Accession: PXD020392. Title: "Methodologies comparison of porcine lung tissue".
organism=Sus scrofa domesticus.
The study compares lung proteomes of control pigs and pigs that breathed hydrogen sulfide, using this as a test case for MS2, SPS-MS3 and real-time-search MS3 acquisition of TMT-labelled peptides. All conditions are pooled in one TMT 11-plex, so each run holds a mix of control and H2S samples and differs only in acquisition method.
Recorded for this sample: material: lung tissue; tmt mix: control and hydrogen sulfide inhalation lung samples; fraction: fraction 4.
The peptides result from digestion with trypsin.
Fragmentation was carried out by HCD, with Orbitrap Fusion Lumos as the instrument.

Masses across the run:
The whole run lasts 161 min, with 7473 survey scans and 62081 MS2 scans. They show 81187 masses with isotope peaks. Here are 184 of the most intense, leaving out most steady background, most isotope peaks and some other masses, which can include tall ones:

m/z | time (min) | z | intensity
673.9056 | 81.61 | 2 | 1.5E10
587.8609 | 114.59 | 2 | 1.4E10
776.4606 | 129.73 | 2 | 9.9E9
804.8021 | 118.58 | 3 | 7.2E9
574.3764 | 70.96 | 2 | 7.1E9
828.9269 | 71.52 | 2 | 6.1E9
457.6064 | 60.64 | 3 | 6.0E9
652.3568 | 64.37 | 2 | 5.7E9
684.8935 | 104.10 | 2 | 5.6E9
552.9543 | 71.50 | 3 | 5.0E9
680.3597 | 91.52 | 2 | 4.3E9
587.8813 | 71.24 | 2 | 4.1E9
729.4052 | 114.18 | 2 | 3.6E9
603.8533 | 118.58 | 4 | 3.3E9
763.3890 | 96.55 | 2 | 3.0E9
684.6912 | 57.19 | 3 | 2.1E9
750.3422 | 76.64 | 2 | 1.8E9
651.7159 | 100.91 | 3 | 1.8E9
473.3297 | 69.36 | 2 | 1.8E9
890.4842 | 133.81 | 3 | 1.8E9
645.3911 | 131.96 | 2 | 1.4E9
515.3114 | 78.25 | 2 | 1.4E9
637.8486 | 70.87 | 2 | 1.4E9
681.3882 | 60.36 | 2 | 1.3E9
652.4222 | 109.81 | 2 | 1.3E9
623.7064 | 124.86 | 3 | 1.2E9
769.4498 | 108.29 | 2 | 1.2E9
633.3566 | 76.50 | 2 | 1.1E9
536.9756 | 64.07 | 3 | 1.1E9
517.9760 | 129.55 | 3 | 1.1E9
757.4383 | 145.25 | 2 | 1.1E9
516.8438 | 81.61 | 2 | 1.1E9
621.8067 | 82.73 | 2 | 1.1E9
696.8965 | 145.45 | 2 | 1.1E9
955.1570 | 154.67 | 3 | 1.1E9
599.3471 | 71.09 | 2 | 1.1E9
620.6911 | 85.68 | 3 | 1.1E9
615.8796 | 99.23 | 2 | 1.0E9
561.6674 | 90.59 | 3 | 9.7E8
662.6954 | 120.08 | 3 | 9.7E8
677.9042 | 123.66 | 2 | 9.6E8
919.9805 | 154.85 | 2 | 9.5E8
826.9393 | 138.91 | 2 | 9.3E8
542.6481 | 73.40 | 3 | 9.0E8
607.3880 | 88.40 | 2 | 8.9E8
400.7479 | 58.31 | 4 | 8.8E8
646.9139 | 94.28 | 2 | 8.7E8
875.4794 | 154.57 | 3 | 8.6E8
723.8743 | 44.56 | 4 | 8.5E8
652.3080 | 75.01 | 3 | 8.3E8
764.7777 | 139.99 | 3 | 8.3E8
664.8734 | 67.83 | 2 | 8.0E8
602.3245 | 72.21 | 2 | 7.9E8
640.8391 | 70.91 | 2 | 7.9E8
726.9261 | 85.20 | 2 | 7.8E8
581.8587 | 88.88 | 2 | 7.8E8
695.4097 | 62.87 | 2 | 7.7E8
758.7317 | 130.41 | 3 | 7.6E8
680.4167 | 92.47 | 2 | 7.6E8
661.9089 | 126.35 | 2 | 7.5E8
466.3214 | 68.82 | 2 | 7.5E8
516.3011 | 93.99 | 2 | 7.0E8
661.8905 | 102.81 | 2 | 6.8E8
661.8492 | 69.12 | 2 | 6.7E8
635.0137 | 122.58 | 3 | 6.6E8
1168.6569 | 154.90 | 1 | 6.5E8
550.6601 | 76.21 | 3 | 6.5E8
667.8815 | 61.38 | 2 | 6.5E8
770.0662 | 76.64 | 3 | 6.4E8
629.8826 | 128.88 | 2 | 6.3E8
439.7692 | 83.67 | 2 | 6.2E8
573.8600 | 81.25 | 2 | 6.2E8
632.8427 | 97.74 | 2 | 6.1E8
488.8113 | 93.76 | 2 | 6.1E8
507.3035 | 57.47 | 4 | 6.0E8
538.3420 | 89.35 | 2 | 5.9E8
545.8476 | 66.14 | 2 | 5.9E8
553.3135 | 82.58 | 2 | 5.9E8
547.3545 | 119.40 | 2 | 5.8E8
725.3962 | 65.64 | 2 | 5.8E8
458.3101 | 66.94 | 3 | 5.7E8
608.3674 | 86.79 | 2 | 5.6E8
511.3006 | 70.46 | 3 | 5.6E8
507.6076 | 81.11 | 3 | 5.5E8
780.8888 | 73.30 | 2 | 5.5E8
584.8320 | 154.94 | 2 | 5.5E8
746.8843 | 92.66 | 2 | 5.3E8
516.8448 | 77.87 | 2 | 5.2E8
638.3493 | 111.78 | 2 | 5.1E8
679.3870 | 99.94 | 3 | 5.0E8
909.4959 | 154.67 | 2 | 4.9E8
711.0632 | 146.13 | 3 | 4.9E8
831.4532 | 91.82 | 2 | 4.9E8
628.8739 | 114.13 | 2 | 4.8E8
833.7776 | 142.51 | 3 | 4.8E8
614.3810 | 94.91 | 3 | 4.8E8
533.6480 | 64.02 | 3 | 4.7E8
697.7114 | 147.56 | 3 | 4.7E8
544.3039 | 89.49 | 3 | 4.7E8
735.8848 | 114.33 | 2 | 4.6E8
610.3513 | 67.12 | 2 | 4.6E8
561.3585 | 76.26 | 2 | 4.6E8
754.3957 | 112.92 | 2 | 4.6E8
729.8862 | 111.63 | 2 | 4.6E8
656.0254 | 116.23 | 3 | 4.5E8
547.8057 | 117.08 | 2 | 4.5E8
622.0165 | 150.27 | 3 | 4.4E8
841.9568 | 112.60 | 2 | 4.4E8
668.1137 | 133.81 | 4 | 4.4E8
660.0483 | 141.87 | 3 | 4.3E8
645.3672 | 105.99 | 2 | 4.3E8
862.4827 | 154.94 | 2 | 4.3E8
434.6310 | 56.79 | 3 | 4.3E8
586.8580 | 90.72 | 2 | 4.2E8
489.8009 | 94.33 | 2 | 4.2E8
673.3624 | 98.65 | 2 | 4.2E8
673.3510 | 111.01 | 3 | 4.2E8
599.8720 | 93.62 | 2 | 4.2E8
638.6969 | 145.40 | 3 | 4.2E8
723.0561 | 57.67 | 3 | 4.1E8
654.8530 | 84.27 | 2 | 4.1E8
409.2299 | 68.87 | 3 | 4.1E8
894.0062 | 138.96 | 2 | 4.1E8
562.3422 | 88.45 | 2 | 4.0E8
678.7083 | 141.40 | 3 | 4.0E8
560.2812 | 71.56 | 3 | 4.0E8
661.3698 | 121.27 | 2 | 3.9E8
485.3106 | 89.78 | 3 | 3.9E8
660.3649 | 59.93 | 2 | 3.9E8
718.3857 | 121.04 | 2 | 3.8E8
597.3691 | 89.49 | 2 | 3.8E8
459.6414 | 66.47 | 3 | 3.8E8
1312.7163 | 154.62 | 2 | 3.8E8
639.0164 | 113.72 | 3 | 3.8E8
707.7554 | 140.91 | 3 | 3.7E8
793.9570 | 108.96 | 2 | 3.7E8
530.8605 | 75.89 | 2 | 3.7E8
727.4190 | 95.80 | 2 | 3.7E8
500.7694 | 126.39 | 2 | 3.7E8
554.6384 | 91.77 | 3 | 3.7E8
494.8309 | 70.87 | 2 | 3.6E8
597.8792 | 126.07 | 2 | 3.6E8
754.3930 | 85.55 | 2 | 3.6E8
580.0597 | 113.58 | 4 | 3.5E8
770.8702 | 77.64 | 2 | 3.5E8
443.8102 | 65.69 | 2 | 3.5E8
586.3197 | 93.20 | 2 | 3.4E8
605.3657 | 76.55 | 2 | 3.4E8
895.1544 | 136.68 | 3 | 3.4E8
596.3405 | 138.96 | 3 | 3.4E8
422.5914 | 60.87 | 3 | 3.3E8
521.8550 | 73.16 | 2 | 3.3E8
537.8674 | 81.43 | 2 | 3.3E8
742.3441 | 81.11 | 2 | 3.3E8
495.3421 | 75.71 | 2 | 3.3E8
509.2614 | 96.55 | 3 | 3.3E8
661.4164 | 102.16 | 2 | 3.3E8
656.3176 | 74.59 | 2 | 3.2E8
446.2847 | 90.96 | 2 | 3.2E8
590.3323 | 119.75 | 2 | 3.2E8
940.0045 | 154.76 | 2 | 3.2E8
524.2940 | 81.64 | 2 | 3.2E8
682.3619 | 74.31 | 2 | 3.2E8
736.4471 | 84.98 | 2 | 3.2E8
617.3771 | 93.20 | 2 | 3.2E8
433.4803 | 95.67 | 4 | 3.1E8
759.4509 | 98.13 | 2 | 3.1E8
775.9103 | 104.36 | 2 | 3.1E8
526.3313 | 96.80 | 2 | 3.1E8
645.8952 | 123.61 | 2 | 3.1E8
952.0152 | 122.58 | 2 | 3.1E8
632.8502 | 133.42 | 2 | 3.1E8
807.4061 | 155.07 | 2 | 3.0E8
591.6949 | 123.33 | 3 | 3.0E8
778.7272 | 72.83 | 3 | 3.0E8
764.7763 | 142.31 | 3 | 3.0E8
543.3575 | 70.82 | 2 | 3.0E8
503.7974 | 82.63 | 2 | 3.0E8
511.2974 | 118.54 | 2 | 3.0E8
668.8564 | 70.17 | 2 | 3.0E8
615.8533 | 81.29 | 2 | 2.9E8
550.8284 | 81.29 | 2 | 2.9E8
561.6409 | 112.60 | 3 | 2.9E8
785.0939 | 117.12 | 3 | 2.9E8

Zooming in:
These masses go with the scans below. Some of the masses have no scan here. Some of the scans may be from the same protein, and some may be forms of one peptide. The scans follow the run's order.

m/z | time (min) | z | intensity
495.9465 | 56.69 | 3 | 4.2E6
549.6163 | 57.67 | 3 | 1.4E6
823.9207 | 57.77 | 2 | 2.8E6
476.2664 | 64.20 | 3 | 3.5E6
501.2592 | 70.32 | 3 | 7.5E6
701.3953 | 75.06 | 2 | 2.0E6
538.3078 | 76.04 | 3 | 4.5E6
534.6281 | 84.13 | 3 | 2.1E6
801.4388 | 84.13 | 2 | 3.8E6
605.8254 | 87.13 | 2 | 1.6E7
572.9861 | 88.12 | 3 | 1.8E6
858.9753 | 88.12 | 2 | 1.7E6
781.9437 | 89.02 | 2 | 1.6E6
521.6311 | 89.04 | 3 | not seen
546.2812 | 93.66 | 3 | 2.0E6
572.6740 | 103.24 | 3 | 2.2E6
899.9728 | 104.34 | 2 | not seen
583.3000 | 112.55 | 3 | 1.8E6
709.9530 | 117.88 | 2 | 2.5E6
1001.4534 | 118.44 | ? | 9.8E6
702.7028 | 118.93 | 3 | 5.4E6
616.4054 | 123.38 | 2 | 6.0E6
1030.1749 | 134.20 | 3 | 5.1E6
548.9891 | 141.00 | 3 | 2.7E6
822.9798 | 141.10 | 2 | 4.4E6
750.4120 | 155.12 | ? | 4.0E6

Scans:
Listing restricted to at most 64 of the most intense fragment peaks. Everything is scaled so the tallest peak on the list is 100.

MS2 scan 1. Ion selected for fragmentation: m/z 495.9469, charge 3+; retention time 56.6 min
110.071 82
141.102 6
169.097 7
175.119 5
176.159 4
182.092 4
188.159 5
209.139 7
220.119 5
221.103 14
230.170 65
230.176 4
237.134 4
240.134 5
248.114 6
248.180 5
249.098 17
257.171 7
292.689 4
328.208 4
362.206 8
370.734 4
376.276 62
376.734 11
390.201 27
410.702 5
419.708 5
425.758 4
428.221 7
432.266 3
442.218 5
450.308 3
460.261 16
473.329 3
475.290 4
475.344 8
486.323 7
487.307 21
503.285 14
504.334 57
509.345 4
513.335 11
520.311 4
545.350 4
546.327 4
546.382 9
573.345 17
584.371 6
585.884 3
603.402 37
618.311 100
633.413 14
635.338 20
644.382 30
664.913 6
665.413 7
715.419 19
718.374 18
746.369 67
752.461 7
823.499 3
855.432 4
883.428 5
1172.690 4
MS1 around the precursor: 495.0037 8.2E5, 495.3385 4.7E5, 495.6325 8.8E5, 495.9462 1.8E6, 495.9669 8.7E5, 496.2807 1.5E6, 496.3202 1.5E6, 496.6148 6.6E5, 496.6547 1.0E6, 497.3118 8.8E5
Assignments:
376.276 → y1 +K[TMT6plex]
504.334 → y2 +Q
603.402 → y3 +V
370.734 → y4^2+ +H
390.201 → b1 +[TMT6plex]-C[Carbamidomethyl]
503.285 → b2 +L
618.311 → b3 +D
746.369 → b4 +Q
883.428 → b5 +H
442.218 → b5^2+
486.323 → y2-H2O
487.307 → y2-NH3
362.206 → a1
475.290 → a2
718.374 → a4
855.432 → a5
209.139 → HV-CO internal
237.134 → HV internal
110.071 → imm. H
230.170 → intact tag
Ranked matches:
- [TMT6plex]-C[Carbamidomethyl]LDQHVQK[TMT6plex] 99%
Source protein: Acetyl-coenzyme A synthetase (ACSS1, A0A4X1V6Y3)

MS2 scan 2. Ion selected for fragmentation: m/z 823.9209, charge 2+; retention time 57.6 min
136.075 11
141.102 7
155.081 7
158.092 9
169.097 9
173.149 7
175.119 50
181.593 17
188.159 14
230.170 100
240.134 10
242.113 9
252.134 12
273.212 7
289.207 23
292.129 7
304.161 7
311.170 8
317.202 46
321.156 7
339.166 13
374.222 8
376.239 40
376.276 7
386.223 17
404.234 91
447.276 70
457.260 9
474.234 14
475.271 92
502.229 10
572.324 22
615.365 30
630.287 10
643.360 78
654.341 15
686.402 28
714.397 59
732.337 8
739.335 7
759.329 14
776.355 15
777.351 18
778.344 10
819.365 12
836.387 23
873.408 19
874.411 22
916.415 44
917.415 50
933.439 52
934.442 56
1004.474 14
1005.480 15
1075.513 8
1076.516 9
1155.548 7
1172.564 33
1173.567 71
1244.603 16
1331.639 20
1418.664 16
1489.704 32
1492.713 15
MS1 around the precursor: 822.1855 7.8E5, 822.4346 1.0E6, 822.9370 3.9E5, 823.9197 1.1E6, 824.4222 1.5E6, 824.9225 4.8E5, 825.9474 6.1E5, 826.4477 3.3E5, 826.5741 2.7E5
Assignments:
175.119 → y1 +R
304.161 → y2 +E
739.335 → y6
836.387 → y7 +P
933.439 → y8 +P
1004.474 → y9 +A
1075.513 → y10 +A
1172.564 → y11 +P
317.202 → b1 +[TMT6plex]-S
404.234 → b2 +S
475.271 → b3 +A
572.324 → b4 +P
643.360 → b5 +A
714.397 → b6 +A
158.092 → y1-NH3
819.365 → y7-NH3
916.415 → y8-NH3
1155.548 → y11-NH3
386.223 → b2-H2O
457.260 → b3-H2O
289.207 → a1
376.239 → a2
447.276 → a3
615.365 → a5
686.402 → a6
141.102 → AP-CO internal
155.081 → PG internal
169.097 → AP internal
240.134 → APA internal
242.113 → PGS internal
252.134 → PPG internal
292.129 → YQ internal
311.170 → APAA internal
339.166 → PPGS internal
502.229 → PPGSY internal
630.287 → PPGSYQ internal
136.075 → imm. Y
230.170 → intact tag
917.415 → y8-NH3 M+1
934.442 → y8 M+1
1005.480 → y9 M+1
1076.516 → y10 M+1
Ranked matches:
- [TMT6plex]-SSAPAAPPGSYQER 99%
Source protein: Acetyl-coenzyme A synthetase (ACSS1, A0A4X1V6Y3)

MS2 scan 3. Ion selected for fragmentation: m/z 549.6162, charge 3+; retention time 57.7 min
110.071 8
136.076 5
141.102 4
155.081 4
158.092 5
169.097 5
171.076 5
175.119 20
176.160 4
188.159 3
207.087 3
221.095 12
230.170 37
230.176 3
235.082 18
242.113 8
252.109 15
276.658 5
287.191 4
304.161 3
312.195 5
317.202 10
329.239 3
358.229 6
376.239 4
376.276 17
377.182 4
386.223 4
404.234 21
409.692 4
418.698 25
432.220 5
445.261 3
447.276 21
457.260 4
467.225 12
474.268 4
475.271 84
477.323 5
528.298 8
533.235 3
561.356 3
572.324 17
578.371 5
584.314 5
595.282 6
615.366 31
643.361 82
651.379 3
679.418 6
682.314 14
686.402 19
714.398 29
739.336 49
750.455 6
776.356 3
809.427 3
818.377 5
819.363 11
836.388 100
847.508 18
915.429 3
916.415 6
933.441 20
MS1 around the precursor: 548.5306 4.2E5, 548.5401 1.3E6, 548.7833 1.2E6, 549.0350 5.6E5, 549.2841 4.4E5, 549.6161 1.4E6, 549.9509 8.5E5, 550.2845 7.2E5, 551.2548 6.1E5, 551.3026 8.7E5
The same neutral mass as scan 2, at another charge and at about the same time. Recurring here: that scan's b4, b5, b6, y1, y2, y6, y7 and y8.
Assignments:
175.119 → y1 +R
304.161 → y2 +E
432.220 → y3 +Q
595.282 → y4 +Y
682.314 → y5 +S
739.336 → y6 +G
836.388 → y7 +P
418.698 → y7^2+
933.441 → y8 +P
467.225 → y8^2+
317.202 → b1 +[TMT6plex]-S
404.234 → b2 +S
475.271 → b3 +A
572.324 → b4 +P
643.361 → b5 +A
714.398 → b6 +A
158.092 → y1-NH3
818.377 → y7-H2O
819.363 → y7-NH3
409.692 → y7-H2O^2+
915.429 → y8-H2O
916.415 → y8-NH3
386.223 → b2-H2O
457.260 → b3-H2O
376.239 → a2
447.276 → a3
615.366 → a5
686.402 → a6
141.102 → AP-CO internal
155.081 → PG internal
169.097 → AP internal
242.113 → PGS internal
533.235 → PGSYQ internal
136.076 → imm. Y
230.170 → intact tag
Ranked matches:
- [TMT6plex]-SSAPAAPPGSYQER 99%
Source protein: Acetyl-coenzyme A synthetase (ACSS1, A0A4X1V6Y3)

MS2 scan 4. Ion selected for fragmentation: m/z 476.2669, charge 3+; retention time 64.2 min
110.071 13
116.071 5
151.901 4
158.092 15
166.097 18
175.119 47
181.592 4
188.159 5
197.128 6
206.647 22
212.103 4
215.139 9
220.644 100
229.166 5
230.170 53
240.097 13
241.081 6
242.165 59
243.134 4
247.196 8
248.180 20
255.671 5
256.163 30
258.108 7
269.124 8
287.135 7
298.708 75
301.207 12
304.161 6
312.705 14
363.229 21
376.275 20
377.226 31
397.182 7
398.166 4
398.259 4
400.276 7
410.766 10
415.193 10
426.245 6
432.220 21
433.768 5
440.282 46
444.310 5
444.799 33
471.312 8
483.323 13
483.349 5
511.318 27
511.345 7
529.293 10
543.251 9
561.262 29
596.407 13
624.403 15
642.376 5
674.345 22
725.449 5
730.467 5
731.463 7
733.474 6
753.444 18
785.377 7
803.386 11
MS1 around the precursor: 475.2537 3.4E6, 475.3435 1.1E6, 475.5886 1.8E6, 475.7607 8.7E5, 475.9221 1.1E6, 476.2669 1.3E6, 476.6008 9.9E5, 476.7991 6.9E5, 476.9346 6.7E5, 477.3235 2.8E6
Assignments: no ion series assigned
Ranked matches: none found

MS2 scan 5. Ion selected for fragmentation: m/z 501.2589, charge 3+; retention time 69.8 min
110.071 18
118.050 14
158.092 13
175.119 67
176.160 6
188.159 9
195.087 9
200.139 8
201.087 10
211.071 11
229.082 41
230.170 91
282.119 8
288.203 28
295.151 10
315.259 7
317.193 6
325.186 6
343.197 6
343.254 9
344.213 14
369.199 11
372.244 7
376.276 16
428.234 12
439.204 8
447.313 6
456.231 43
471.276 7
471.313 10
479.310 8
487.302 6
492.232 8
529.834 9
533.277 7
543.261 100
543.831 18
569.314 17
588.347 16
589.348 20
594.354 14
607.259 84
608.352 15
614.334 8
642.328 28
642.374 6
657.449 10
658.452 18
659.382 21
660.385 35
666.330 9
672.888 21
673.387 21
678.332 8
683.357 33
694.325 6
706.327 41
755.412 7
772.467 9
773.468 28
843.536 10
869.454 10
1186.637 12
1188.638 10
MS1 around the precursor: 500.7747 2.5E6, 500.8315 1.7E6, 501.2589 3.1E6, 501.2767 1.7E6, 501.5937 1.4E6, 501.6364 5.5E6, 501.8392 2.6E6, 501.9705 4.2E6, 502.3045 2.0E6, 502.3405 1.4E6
Assignments:
175.119 → y1 +R
369.199 → y3 +GH
456.231 → y4 +S
569.314 → y5 +I
683.357 → y6 +N
492.232 → b2 +[TMT6plex]-M[Oxidation]D
607.259 → b3 +D
706.327 → b4 +V
158.092 → y1-NH3
295.151 → y2-NH3
439.204 → y4-NH3
666.330 → y6-NH3
428.234 → b2-CH4SO
543.261 → b3-CH4SO
642.328 → b4-CH4SO
755.412 → b5-CH4SO
869.454 → b6-CH4SO
678.332 → a4
282.119 → SGH internal
110.071 → imm. H
230.170 → intact tag
Ranked matches:
- [TMT6plex]-M[Oxidation]DDVINISGHR 99%
Source protein: Acetyl-coenzyme A synthetase (ACSS1, A0A4X1V6Y3)

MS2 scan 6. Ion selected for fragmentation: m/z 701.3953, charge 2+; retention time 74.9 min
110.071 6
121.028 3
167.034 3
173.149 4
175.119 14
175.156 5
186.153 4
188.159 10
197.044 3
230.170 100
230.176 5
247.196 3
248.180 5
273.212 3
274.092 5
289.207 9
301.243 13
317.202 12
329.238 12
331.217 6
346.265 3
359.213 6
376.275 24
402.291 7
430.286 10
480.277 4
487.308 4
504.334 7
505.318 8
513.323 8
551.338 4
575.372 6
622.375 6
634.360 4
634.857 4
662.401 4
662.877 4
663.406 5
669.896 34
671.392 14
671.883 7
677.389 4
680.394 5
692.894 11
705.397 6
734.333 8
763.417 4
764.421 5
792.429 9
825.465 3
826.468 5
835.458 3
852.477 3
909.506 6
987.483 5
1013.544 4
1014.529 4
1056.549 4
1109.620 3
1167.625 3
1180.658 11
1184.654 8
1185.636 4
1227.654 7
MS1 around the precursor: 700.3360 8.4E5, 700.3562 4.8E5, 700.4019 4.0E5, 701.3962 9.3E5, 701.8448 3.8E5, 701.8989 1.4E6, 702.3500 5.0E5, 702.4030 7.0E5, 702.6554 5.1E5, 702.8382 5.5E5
Assignments:
376.275 → y1 +K[TMT6plex]
504.334 → y2 +Q
575.372 → y3 +A
662.401 → y4 +S
825.465 → y5 +Y
317.202 → b1 +[TMT6plex]-S
430.286 → b2 +L
487.308 → y2-NH3
513.323 → b3-CH4SO
763.417 → b5-CH4SO
289.207 → a1
402.291 → a2
230.170 → intact tag
Ranked matches:
- [TMT6plex]-SLM[Oxidation]YSAQK[TMT6plex] 95%
Source protein: Phosphoinositide phospholipase C (PLCG1, A0A8D1WG82)

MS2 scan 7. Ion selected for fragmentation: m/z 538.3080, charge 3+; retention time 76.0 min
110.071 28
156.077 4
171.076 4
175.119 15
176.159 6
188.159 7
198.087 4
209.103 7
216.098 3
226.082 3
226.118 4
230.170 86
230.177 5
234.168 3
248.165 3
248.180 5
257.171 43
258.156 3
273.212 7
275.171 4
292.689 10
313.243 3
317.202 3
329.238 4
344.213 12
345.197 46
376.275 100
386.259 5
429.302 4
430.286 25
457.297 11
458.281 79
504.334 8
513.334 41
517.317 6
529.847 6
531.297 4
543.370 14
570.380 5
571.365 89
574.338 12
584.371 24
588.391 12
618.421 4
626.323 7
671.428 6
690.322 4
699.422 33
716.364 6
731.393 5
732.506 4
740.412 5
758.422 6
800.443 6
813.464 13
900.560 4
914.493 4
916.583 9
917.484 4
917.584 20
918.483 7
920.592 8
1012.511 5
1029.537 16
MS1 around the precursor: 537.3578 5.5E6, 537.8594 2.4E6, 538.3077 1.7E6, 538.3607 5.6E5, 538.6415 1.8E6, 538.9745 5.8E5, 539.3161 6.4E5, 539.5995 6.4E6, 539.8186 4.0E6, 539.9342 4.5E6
Assignments:
376.275 → y1 +K[TMT6plex]
513.334 → y2 +H
257.171 → y2^2+
584.371 → y3 +A
292.689 → y3^2+
800.443 → y5 +TD
914.493 → y6 +N
345.197 → b1 +[TMT6plex]-D
458.281 → b2 +L
571.365 → b3 +L
699.422 → b4 +Q
813.464 → b5 +N
1029.537 → b7 +TD
1012.511 → b7-NH3
317.202 → a1
430.286 → a2
543.370 → a3
671.428 → a4
198.087 → NT-H2O internal
209.103 → AH internal
216.098 → NT internal
110.071 → imm. H
230.170 → intact tag
Ranked matches:
- [TMT6plex]-DLLQNTDAHK[TMT6plex] 99%
Source protein: Nesprin-1 (A0A480VIL0)

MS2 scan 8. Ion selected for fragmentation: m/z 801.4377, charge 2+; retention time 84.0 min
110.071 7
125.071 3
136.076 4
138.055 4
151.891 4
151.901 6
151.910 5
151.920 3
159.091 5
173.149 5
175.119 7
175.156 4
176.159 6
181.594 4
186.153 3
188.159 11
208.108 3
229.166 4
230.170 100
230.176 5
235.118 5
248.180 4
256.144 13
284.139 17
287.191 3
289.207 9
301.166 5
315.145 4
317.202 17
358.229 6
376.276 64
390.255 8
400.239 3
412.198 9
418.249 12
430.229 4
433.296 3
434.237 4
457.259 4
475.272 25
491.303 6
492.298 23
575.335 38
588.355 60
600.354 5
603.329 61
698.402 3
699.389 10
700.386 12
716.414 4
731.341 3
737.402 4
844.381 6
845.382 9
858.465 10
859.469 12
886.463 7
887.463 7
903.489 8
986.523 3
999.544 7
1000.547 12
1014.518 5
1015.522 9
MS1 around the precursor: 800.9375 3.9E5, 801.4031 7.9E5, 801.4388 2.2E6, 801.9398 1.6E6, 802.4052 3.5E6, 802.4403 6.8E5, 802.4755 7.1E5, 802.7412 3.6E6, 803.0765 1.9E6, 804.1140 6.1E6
Assignments:
376.276 → y1 +K[TMT6plex]
491.303 → y2 +D
588.355 → y3 +P
716.414 → y4 +Q
999.544 → y6 +PW
317.202 → b1 +[TMT6plex]-S
418.249 → b2 +T
475.272 → b3 +G
603.329 → b4 +Q
700.386 → b5 +P
886.463 → b6 +W
1014.518 → b7 +Q
698.402 → y4-H2O
699.389 → y4-NH3
400.239 → b2-H2O
457.259 → b3-H2O
289.207 → a1
390.255 → a2
575.335 → a4
858.465 → a6
986.523 → a7
256.144 → PW-CO internal
284.139 → PW internal
315.145 → WQ internal
412.198 → QPW internal
159.091 → imm. W
230.170 → intact tag
887.463 → b6 M+1
Ranked matches:
- [TMT6plex]-STGQPWQPDK[TMT6plex] 99%
Source protein: Nesprin-1 (A0A480VIL0)

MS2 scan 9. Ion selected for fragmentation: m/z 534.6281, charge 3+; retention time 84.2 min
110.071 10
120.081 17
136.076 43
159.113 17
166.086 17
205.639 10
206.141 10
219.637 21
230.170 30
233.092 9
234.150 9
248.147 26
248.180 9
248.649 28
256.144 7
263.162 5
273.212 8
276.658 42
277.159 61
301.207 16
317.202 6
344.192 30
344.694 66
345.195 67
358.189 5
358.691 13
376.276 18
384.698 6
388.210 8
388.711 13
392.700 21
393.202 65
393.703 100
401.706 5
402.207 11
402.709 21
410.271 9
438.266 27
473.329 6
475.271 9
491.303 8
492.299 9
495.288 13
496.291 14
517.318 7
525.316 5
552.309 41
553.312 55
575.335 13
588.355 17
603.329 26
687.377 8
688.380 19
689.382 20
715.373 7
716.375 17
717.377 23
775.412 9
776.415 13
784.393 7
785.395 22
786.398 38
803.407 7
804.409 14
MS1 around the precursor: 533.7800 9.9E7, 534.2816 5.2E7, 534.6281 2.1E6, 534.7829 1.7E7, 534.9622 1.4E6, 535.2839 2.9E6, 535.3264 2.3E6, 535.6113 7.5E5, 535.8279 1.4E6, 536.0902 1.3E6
Same neutral mass as scan 8, at another charge and at about the same time. Shared peaks include scan 8's b1, b3, b4, y1, y2 and y3.
Assignments:
376.276 → y1 +K[TMT6plex]
491.303 → y2 +D
588.355 → y3 +P
317.202 → b1 +[TMT6plex]-S
475.271 → b3 +TG
603.329 → b4 +Q
575.335 → a4
230.170 → intact tag
Ranked matches:
- [TMT6plex]-STGQPWQPDK[TMT6plex] 90%
Source protein: Nesprin-1 (A0A480VIL0)

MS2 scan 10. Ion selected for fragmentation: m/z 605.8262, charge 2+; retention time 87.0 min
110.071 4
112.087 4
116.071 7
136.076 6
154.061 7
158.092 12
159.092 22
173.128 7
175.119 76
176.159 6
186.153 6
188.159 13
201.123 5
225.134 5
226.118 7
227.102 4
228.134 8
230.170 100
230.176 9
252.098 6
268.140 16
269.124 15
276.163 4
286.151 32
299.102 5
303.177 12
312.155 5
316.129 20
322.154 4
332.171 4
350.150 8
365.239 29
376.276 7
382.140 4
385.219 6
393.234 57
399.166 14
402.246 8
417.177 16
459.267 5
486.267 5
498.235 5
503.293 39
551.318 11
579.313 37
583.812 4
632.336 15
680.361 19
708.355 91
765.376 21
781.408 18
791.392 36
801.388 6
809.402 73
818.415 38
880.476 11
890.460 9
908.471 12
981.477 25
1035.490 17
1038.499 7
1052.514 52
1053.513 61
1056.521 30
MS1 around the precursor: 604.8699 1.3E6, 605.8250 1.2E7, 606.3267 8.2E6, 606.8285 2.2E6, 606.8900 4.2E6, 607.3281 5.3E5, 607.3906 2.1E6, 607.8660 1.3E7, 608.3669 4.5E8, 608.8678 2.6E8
Assignments:
175.119 → y1 +R
303.177 → y2 +Q
402.246 → y3 +V
503.293 → y4 +T
632.336 → y5 +E
818.415 → y6 +W
393.234 → b1 +[TMT6plex]-Y
579.313 → b2 +W
708.355 → b3 +E
809.402 → b4 +T
908.471 → b5 +V
158.092 → y1-NH3
286.151 → y2-NH3
385.219 → y3-NH3
486.267 → y4-NH3
801.388 → y6-NH3
791.392 → b4-H2O
890.460 → b5-H2O
365.239 → a1
551.318 → a2
680.361 → a3
781.408 → a4
880.476 → a5
173.128 → TV-CO internal
201.123 → TV internal
228.134 → VQ internal
316.129 → WE internal
399.166 → WET-H2O internal
417.177 → WET internal
112.087 → imm. R-NH3
136.076 → imm. Y
159.092 → imm. W
230.170 → intact tag
Ranked matches:
- [TMT6plex]-YWETVQR 99%
Source protein: Acetyl-coenzyme A synthetase (ACSS1, A0A4X1V6Y3)

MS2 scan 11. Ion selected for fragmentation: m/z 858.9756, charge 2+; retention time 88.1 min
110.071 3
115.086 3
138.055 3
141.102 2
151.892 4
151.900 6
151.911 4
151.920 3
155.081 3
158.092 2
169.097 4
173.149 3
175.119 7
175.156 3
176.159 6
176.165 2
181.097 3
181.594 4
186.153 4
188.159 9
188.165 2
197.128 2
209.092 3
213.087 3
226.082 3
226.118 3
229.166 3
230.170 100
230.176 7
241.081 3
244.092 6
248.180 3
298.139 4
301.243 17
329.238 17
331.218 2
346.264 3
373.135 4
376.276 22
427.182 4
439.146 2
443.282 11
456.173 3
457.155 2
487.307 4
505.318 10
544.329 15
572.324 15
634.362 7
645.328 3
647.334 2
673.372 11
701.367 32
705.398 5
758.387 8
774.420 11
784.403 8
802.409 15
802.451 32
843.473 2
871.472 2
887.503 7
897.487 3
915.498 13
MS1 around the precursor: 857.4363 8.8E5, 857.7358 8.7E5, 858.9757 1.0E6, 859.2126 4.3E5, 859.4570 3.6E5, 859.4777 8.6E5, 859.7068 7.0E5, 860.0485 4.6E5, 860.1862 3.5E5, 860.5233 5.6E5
Assignments:
376.276 → y1 +K[TMT6plex]
505.318 → y2 +E
634.362 → y3 +E
705.398 → y4 +A
802.451 → y5 +P
329.238 → b1 +[TMT6plex]-V
443.282 → b2 +N
572.324 → b3 +E
701.367 → b4 +E
802.409 → b5 +T
915.498 → b6 +L
487.307 → y2-H2O
784.403 → b5-H2O
897.487 → b6-H2O
301.243 → a1
544.329 → a3
673.372 → a4
774.420 → a5
887.503 → a6
141.102 → PA-CO internal
169.097 → PA internal
226.082 → NE-H2O internal
244.092 → NE internal
298.139 → PAE internal
373.135 → NEE internal
427.182 → PAEE internal
230.170 → intact tag
Ranked matches:
- [TMT6plex]-VNEETLPAEEK[TMT6plex] 99%
Source protein: Nesprin-1 (A0A480VIL0)

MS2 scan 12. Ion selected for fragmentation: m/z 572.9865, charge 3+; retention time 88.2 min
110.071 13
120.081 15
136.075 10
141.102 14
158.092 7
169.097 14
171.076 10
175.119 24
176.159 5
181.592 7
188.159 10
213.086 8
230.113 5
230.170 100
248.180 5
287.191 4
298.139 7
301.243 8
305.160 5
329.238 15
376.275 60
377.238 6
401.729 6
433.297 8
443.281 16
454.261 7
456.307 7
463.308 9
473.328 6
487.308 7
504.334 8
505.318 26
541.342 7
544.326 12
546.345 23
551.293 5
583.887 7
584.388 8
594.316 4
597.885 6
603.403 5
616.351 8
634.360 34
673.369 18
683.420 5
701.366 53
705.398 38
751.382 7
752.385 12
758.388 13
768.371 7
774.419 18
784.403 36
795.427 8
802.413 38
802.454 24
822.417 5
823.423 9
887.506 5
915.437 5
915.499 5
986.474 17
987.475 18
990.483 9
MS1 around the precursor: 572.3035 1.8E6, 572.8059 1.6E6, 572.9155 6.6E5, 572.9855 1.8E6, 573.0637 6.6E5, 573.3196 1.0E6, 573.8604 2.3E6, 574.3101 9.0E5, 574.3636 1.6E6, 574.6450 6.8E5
Same neutral mass as scan 11, at another charge and at about the same time. The peaks in common include that scan's b4, b5, b6, y1, y2, y3, y4 and y5.
Assignments:
376.275 → y1 +K[TMT6plex]
505.318 → y2 +E
634.360 → y3 +E
705.398 → y4 +A
802.454 → y5 +P
401.729 → y5^2+
329.238 → b1 +[TMT6plex]-V
443.281 → b2 +N
701.366 → b4 +EE
802.413 → b5 +T
915.499 → b6 +L
487.308 → y2-H2O
616.351 → y3-H2O
784.403 → b5-H2O
301.243 → a1
544.326 → a3
673.369 → a4
774.419 → a5
887.506 → a6
141.102 → PA-CO internal
169.097 → PA internal
298.139 → PAE internal
230.170 → intact tag
Ranked matches:
- [TMT6plex]-VNEETLPAEEK[TMT6plex] 99%
Source protein: Nesprin-1 (A0A480VIL0)

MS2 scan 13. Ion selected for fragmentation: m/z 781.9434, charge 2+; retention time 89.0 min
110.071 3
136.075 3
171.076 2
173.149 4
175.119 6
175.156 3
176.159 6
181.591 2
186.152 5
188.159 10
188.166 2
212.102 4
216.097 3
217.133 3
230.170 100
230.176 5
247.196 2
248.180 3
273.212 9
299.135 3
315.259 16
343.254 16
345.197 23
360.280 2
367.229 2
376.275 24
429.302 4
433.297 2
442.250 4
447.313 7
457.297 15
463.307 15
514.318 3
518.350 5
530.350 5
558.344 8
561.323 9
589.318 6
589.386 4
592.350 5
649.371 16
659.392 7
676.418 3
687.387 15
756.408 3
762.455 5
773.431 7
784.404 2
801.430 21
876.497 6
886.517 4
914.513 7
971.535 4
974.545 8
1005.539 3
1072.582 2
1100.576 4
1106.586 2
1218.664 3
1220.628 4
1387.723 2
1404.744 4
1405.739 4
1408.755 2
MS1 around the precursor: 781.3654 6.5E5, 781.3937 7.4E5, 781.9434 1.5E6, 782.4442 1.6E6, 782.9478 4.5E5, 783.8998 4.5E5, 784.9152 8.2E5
Assignments:
376.275 → y1 +K[TMT6plex]
463.307 → y2 +S
592.350 → y3 +E
649.371 → y4 +G
762.455 → y5 +L
876.497 → y6 +N
1005.539 → y7 +E
1106.586 → y8 +T
1220.628 → y9 +N
343.254 → b1 +[TMT6plex]-L
457.297 → b2 +N
558.344 → b3 +T
687.387 → b4 +E
801.430 → b5 +N
914.513 → b6 +L
971.535 → b7 +G
1100.576 → b8 +E
784.404 → b5-NH3
315.259 → a1
429.302 → a2
530.350 → a3
659.392 → a4
886.517 → a6
1072.582 → a8
773.431 → p-NH3^2+
216.097 → NT internal
230.170 → intact tag
Ranked matches:
- [TMT6plex]-LNTENLGESK[TMT6plex] 99%
Source protein: Nesprin-1 (A0A480VIL0)

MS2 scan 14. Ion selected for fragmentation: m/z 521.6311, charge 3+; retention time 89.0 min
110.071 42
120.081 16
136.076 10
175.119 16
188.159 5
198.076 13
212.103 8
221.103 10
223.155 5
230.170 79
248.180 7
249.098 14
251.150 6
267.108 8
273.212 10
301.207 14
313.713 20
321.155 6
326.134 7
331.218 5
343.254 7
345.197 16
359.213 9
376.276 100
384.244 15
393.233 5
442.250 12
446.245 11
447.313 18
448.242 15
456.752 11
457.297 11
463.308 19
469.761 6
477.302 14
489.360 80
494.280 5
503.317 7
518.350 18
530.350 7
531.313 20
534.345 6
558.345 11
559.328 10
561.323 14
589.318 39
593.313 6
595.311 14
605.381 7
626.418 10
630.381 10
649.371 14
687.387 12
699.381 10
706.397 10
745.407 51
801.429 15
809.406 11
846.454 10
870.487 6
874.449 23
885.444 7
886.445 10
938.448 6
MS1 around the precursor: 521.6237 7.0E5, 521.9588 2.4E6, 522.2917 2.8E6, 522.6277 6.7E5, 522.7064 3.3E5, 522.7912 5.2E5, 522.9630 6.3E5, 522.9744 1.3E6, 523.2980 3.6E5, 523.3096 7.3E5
Same neutral mass as scan 13, at another charge and at about the same time. Recurring here: that scan's b1, b2, b3, b4, b5, y1, y2 and y4.
Assignments:
376.276 → y1 +K[TMT6plex]
463.308 → y2 +S
649.371 → y4 +GE
343.254 → b1 +[TMT6plex]-L
457.297 → b2 +N
558.345 → b3 +T
687.387 → b4 +E
801.429 → b5 +N
223.155 → y2-H2O^2+
530.350 → a3
230.170 → intact tag
Ranked matches:
- [TMT6plex]-LNTENLGESK[TMT6plex] 99%
Source protein: Nesprin-1 (A0A480VIL0)

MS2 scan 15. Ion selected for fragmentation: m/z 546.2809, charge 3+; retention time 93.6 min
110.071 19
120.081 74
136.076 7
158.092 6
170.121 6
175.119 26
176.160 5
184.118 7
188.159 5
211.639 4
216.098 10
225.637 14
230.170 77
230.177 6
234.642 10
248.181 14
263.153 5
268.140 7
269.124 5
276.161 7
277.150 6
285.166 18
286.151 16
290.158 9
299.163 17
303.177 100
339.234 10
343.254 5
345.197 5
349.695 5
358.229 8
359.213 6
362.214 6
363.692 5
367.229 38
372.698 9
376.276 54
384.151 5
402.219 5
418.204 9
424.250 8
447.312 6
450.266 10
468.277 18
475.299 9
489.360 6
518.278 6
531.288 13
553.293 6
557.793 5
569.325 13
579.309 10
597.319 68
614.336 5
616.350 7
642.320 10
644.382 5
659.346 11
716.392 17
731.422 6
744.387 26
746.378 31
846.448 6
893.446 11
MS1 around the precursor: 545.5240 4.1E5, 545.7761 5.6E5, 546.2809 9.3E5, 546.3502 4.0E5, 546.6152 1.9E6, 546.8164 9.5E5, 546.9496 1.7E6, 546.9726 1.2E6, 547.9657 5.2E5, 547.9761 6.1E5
Assignments:
175.119 → y1 +R
303.177 → y2 +Q
418.204 → y3 +D
531.288 → y4 +L
659.346 → y5 +Q
746.378 → y6 +S
893.446 → y7 +F
367.229 → b1 +[TMT6plex]-H
184.118 → b1^2+
468.277 → b2 +T
234.642 → b2^2+
597.319 → b3 +E
299.163 → b3^2+
744.387 → b4 +F
372.698 → b4^2+
158.092 → y1-NH3
285.166 → y2-H2O
286.151 → y2-NH3
642.320 → y5-NH3
450.266 → b2-H2O
225.637 → b2-H2O^2+
579.309 → b3-H2O
290.158 → b3-H2O^2+
363.692 → b4-H2O^2+
339.234 → a1
569.325 → a3
716.392 → a4
216.098 → SQ internal
110.071 → imm. H
120.081 → imm. F
230.170 → intact tag
Ranked matches:
- [TMT6plex]-HTEFFSQLDQR 99%
Source protein: Nesprin-1 (A0A480VIL0)

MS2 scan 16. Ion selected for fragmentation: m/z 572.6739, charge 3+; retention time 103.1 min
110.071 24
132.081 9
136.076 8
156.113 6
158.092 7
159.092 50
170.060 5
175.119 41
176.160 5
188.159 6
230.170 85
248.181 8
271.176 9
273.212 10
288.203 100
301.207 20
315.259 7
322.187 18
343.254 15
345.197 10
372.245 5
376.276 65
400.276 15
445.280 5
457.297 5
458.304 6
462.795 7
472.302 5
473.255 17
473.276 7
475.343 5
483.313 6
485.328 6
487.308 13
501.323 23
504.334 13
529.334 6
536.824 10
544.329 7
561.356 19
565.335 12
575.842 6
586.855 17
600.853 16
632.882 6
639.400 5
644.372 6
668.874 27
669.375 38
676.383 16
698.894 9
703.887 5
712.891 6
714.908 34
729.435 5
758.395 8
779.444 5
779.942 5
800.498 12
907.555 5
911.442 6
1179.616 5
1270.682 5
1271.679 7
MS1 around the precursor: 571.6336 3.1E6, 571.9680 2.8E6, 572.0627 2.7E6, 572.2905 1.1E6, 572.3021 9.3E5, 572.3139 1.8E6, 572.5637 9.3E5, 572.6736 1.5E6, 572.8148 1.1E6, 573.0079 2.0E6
Assignments:
175.119 → y1 +R
288.203 → y2 +I
644.372 → y6
473.255 → b3 +[TMT6plex]-GAD
472.302 → b5^2+ +K[TMT6plex]I
536.824 → b6^2+ +E
565.335 → b7^2+ +G
600.853 → b8^2+ +A
714.908 → b10^2+ +ID
158.092 → y1-NH3
271.176 → y2-NH3
544.329 → ADK[TMT6plex] internal
230.170 → intact tag
Ranked matches:
- [TMT6plex]-GADK[TMT6plex]IEGAIDIR 98%
Source protein: Phosphoinositide phospholipase C (PLCG1, A0A8D1WG82)

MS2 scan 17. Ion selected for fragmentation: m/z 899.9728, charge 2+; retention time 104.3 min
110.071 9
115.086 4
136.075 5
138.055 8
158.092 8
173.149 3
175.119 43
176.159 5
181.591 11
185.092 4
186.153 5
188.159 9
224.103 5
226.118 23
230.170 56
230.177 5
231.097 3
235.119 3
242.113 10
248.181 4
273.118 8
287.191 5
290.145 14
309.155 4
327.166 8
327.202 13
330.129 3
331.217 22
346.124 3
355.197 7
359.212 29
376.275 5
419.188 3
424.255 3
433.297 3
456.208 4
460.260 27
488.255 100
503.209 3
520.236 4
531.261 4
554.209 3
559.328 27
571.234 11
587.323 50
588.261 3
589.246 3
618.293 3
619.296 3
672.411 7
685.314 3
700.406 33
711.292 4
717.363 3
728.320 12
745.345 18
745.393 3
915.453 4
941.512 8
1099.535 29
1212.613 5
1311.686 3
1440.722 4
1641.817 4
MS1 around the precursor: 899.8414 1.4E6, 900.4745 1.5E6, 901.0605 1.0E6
Assignments:
175.119 → y1 +R
290.145 → y2 +D
419.188 → y3 +E
520.236 → y4 +T
745.345 → y6 +PQ
915.453 → y8 +GI
1099.535 → y10 +PS
1212.613 → y11 +I
1311.686 → y12 +V
1440.722 → y13 +E
359.212 → b1 +[TMT6plex]-E
488.255 → b2 +E
587.323 → b3 +V
700.406 → b4 +I
941.512 → b7 +PSG
158.092 → y1-NH3
273.118 → y2-NH3
503.209 → y4-NH3
728.320 → y6-NH3
331.217 → a1
460.260 → a2
559.328 → a3
672.411 → a4
185.092 → PS internal
224.103 → PSG-H2O internal
226.118 → PQ internal
231.097 → TE internal
242.113 → PSG internal
309.155 → PQT-H2O internal
327.166 → PQT internal
346.124 → TED internal
355.197 → IPSG internal
456.208 → PQTE internal
571.234 → PQTED internal
230.170 → intact tag
Ranked matches:
- [TMT6plex]-EEVIPSGIPQTEDR 99%
Source protein: Nesprin-1 (A0A480VIL0)

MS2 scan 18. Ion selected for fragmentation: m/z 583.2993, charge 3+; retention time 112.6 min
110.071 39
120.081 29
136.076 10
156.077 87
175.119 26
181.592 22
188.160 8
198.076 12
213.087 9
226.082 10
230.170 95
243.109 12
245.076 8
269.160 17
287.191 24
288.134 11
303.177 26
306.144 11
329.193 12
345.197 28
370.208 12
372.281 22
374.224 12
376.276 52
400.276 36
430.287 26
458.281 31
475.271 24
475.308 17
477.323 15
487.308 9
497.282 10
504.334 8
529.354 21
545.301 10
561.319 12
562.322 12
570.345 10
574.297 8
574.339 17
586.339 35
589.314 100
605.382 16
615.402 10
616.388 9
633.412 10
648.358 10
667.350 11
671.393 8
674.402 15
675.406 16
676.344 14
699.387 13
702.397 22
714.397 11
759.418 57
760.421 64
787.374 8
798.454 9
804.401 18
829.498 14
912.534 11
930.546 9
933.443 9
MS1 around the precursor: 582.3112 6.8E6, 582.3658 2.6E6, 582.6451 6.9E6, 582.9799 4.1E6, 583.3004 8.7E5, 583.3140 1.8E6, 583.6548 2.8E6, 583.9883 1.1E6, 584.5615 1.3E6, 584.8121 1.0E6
Assignments:
175.119 → y1 +R
303.177 → y2 +Q
545.301 → y4 +IE
676.344 → y5 +M
804.401 → y6 +Q
933.443 → y7 +E
345.197 → b1 +[TMT6plex]-D
458.281 → b2 +I
586.339 → b3 +Q
714.397 → b4 +Q
787.374 → y6-NH3
430.287 → a2
230.170 → intact tag
Ranked matches:
- [TMT6plex]-DIQQTEQMIEQR 99%
Source protein: Nesprin-1 (A0A480VIL0)

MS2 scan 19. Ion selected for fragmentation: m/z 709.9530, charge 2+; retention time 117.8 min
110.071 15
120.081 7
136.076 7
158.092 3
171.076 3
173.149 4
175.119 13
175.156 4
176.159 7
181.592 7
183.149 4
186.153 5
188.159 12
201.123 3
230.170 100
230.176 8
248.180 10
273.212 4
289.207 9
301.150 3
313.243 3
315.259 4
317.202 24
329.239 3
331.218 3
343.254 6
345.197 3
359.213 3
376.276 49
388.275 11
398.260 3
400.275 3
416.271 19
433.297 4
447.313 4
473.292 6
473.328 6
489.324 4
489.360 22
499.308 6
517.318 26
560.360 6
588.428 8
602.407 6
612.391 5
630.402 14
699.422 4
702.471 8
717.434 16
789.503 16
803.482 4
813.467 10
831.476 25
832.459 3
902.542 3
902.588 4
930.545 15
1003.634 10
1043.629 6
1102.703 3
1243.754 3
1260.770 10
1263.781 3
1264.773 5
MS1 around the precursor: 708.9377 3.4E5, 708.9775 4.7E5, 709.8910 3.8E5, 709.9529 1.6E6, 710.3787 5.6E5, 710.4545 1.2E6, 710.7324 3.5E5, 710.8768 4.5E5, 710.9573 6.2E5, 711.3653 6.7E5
Assignments:
376.276 → y1 +K[TMT6plex]
489.360 → y2 +L
588.428 → y3 +V
702.471 → y4 +N
789.503 → y5 +S
902.588 → y6 +L
1003.634 → y7 +T
1102.703 → y8 +V
317.202 → b1 +[TMT6plex]-S
416.271 → b2 +V
517.318 → b3 +T
630.402 → b4 +L
717.434 → b5 +S
831.476 → b6 +N
930.545 → b7 +V
1043.629 → b8 +L
398.260 → b2-H2O
499.308 → b3-H2O
612.391 → b4-H2O
699.422 → b5-H2O
813.467 → b6-H2O
289.207 → a1
388.275 → a2
489.324 → a3
602.407 → a4
803.482 → a6
201.123 → VT internal
301.150 → SNV internal
230.170 → intact tag
Ranked matches:
- [TMT6plex]-SVTLSNVLK[TMT6plex] 99%
Source protein: Nesprin-1 (A0A480VIL0)

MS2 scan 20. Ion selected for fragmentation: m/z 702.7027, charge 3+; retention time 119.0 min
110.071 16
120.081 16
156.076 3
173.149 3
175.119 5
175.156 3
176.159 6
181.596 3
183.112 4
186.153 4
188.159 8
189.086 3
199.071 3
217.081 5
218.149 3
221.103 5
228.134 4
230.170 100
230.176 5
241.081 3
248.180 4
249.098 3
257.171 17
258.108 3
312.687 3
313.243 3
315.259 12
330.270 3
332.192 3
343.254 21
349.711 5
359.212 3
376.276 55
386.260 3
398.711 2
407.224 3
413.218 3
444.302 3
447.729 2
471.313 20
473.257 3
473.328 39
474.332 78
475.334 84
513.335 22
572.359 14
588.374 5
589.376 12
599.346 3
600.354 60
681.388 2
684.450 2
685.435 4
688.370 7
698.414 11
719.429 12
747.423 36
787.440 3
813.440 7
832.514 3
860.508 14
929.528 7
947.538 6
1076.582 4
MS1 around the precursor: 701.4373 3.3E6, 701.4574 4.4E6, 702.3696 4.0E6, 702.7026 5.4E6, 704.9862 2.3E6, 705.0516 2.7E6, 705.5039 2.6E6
Assignments:
376.276 → y1 +K[TMT6plex]
513.335 → y2 +H
257.171 → y2^2+
698.414 → y4 +GQ
349.711 → y4^2+
813.440 → y5 +N[Deamidated]
407.224 → y5^2+
343.254 → b1 +[TMT6plex]-I
471.313 → b2 +Q
600.354 → b3 +E
747.423 → b4 +F
860.508 → b5 +L
947.538 → b6 +S
1076.582 → b7 +E
312.687 → y3-NH3^2+
681.388 → y4-NH3
398.711 → y5-NH3^2+
929.528 → b6-H2O
315.259 → a1
572.359 → a3
719.429 → a4
832.514 → a5
189.086 → SE-CO internal
199.071 → SE-H2O internal
217.081 → SE internal
258.108 → QE internal
110.071 → imm. H
120.081 → imm. F
230.170 → intact tag
Ranked matches:
- [TMT6plex]-IQEFLSESEN[Deamidated]GQHK[TMT6plex] isolated at M+1 90%
Source protein: Nesprin-1 (A0A480VIL0)

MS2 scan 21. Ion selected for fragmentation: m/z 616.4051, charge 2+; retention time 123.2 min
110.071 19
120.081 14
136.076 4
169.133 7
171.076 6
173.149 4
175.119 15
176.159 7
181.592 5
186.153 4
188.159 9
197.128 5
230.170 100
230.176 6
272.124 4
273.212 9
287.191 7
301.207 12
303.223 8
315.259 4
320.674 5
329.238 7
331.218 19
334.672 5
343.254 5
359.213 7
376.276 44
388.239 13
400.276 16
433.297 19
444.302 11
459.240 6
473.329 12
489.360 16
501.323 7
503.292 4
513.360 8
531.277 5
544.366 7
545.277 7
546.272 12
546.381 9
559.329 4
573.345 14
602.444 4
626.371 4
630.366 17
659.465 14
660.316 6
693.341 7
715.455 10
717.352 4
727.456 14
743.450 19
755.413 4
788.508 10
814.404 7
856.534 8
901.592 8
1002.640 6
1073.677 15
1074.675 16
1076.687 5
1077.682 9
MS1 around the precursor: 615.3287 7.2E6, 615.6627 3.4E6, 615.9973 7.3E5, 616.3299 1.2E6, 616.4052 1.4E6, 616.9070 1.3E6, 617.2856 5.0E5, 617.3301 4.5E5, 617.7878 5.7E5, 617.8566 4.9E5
Assignments:
376.276 → y1 +K[TMT6plex]
489.360 → y2 +L
602.444 → y3 +L
659.465 → y4 +G
788.508 → y5 +E
901.592 → y6 +L
331.218 → b1 +[TMT6plex]-T
444.302 → b2 +L
573.345 → b3 +E
630.366 → b4 +G
743.450 → b5 +L
856.534 → b6 +L
303.223 → a1
715.455 → a5
230.170 → intact tag
Ranked matches:
- [TMT6plex]-TLEGLLK[TMT6plex] 99%
Source protein: Nesprin-1 (A0A480VIL0)

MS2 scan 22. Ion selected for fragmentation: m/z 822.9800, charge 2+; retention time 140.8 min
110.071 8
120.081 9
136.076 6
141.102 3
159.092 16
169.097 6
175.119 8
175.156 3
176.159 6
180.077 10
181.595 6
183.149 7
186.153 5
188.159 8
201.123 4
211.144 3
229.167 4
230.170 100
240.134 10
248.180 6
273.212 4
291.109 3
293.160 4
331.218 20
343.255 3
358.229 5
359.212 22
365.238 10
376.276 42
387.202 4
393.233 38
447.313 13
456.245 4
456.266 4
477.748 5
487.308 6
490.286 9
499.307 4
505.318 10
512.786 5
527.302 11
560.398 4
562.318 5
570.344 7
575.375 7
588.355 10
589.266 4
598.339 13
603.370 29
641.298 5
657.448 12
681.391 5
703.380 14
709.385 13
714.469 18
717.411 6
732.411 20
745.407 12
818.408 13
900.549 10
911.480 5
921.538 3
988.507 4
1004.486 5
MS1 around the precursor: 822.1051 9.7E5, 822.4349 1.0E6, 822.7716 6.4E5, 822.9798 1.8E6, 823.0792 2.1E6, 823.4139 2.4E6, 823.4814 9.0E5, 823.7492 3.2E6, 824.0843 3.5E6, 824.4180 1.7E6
Assignments:
376.276 → y1 +K[TMT6plex]
447.313 → y2 +A
560.398 → y3 +L
657.448 → y4 +P
714.469 → y5 +G
900.549 → y6 +W
359.212 → b1 +[TMT6plex]-E
456.266 → b2 +P
527.302 → b3 +A
598.339 → b4 +A
745.407 → b5 +F
988.507 → b7 +WG
331.218 → a1
499.307 → a3
570.344 → a4
717.411 → a5
240.134 → PAA internal
387.202 → PAAF internal
120.081 → imm. F
159.092 → imm. W
230.170 → intact tag
Ranked matches:
- [TMT6plex]-EPAAFWGPLAK[TMT6plex] 99%
Source protein: Acetyl-coenzyme A synthetase (ACSS1, A0A4X1V6Y3)

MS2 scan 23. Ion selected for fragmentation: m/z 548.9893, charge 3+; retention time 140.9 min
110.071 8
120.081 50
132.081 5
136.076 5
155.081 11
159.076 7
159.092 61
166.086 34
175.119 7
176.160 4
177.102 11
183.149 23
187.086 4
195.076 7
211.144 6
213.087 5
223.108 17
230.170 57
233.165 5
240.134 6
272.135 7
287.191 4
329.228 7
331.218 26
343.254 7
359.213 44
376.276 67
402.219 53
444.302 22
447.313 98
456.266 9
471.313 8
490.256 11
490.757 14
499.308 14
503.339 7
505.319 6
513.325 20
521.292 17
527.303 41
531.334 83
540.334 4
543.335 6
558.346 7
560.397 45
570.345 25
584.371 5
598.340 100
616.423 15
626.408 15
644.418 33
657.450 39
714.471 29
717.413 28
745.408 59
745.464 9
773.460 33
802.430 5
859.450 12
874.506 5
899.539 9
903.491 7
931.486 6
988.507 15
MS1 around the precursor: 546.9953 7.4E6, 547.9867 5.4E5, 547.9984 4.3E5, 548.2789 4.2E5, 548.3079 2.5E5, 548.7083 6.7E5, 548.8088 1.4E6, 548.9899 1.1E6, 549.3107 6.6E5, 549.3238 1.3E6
Same neutral mass as scan 22, in a different charge state and at about the same time. Recurring here: scan 22's b4, b5, b7, y1, y2, y3, y4 and y5.
Assignments:
376.276 → y1 +K[TMT6plex]
447.313 → y2 +A
560.397 → y3 +L
657.450 → y4 +P
329.228 → y4^2+
714.471 → y5 +G
359.213 → b1 +[TMT6plex]-E
456.266 → b2 +P
527.303 → b3 +A
598.340 → b4 +A
745.408 → b5 +F
931.486 → b6 +W
988.507 → b7 +G
331.218 → a1
499.308 → a3
570.345 → a4
717.413 → a5
903.491 → a6
155.081 → GP internal
183.149 → PL-CO internal
211.144 → PL internal
240.134 → PAA internal
120.081 → imm. F
159.092 → imm. W
230.170 → intact tag
Ranked matches:
- [TMT6plex]-EPAAFWGPLAK[TMT6plex] 99%
Source protein: Acetyl-coenzyme A synthetase (ACSS1, A0A4X1V6Y3)
Likely co-fragmented peptide: [TMT6plex]-TLSIETGF (2+), giving y1 166.086, y2 223.108, b2 444.302, b3 531.334, b4 644.418, b5 773.460, b6 874.506

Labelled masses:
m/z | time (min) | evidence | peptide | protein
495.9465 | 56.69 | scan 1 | [TMT6plex]-C[Carbamidomethyl]LDQHVQK[TMT6plex] | ACSS1
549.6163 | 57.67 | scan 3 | [TMT6plex]-SSAPAAPPGSYQER | ACSS1
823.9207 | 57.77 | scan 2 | [TMT6plex]-SSAPAAPPGSYQER | ACSS1
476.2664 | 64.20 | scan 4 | no label | -
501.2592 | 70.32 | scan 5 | [TMT6plex]-M[Oxidation]DDVINISGHR | ACSS1
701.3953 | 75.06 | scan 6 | [TMT6plex]-SLM[Oxidation]YSAQK[TMT6plex] | PLCG1
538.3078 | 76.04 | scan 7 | [TMT6plex]-DLLQNTDAHK[TMT6plex] | Nesprin-1 (A0A480VIL0)
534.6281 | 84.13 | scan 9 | [TMT6plex]-STGQPWQPDK[TMT6plex] | Nesprin-1 (A0A480VIL0)
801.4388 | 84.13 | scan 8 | [TMT6plex]-STGQPWQPDK[TMT6plex] | Nesprin-1 (A0A480VIL0)
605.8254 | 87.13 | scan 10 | [TMT6plex]-YWETVQR | ACSS1
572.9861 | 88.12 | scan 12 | [TMT6plex]-VNEETLPAEEK[TMT6plex] | Nesprin-1 (A0A480VIL0)
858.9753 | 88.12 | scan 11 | [TMT6plex]-VNEETLPAEEK[TMT6plex] | Nesprin-1 (A0A480VIL0)
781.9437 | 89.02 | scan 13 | [TMT6plex]-LNTENLGESK[TMT6plex] | Nesprin-1 (A0A480VIL0)
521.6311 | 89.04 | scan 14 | [TMT6plex]-LNTENLGESK[TMT6plex] | Nesprin-1 (A0A480VIL0)
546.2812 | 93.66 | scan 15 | [TMT6plex]-HTEFFSQLDQR | Nesprin-1 (A0A480VIL0)
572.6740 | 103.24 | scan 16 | [TMT6plex]-GADK[TMT6plex]IEGAIDIR | PLCG1
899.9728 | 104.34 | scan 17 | [TMT6plex]-EEVIPSGIPQTEDR | Nesprin-1 (A0A480VIL0)
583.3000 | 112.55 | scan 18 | [TMT6plex]-DIQQTEQMIEQR | Nesprin-1 (A0A480VIL0)
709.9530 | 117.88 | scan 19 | [TMT6plex]-SVTLSNVLK[TMT6plex] | Nesprin-1 (A0A480VIL0)
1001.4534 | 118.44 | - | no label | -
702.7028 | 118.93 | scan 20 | [TMT6plex]-IQEFLSESEN[Deamidated]GQHK[TMT6plex] isolated at M+1 | Nesprin-1 (A0A480VIL0)
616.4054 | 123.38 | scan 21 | [TMT6plex]-TLEGLLK[TMT6plex] | Nesprin-1 (A0A480VIL0)
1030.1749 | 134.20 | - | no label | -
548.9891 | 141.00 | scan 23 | [TMT6plex]-EPAAFWGPLAK[TMT6plex] | ACSS1
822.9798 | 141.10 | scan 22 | [TMT6plex]-EPAAFWGPLAK[TMT6plex] | ACSS1
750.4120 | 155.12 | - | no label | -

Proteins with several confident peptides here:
- Scans 1, 2, 3, 5, 10, 22 and 23: 5 peptides of Acetyl-coenzyme A synthetase (ACSS1, A0A4X1V6Y3). These scans cover residues 32-45, 52-62, 98-105, 356-362 and 533-543 of its 703 residues.
- Scans 6 and 16: 2 peptides of Phosphoinositide phospholipase C (PLCG1, A0A8D1WG82). These scans cover residues 206-217 and 360-367 of its 1431 residues.
- Scans 7, 8, 9, 11, 12, 13, 14, 15, 17, 18, 19, 20 and 21: 10 peptides of Nesprin-1 (A0A480VIL0). These scans cover residues 451-460, 882-890, 963-973, 2538-2547, 3107-3120, 3557-3570, 3749-3755, 4110-4121, 4742-4751 and 4804-4814 of its 8821 residues.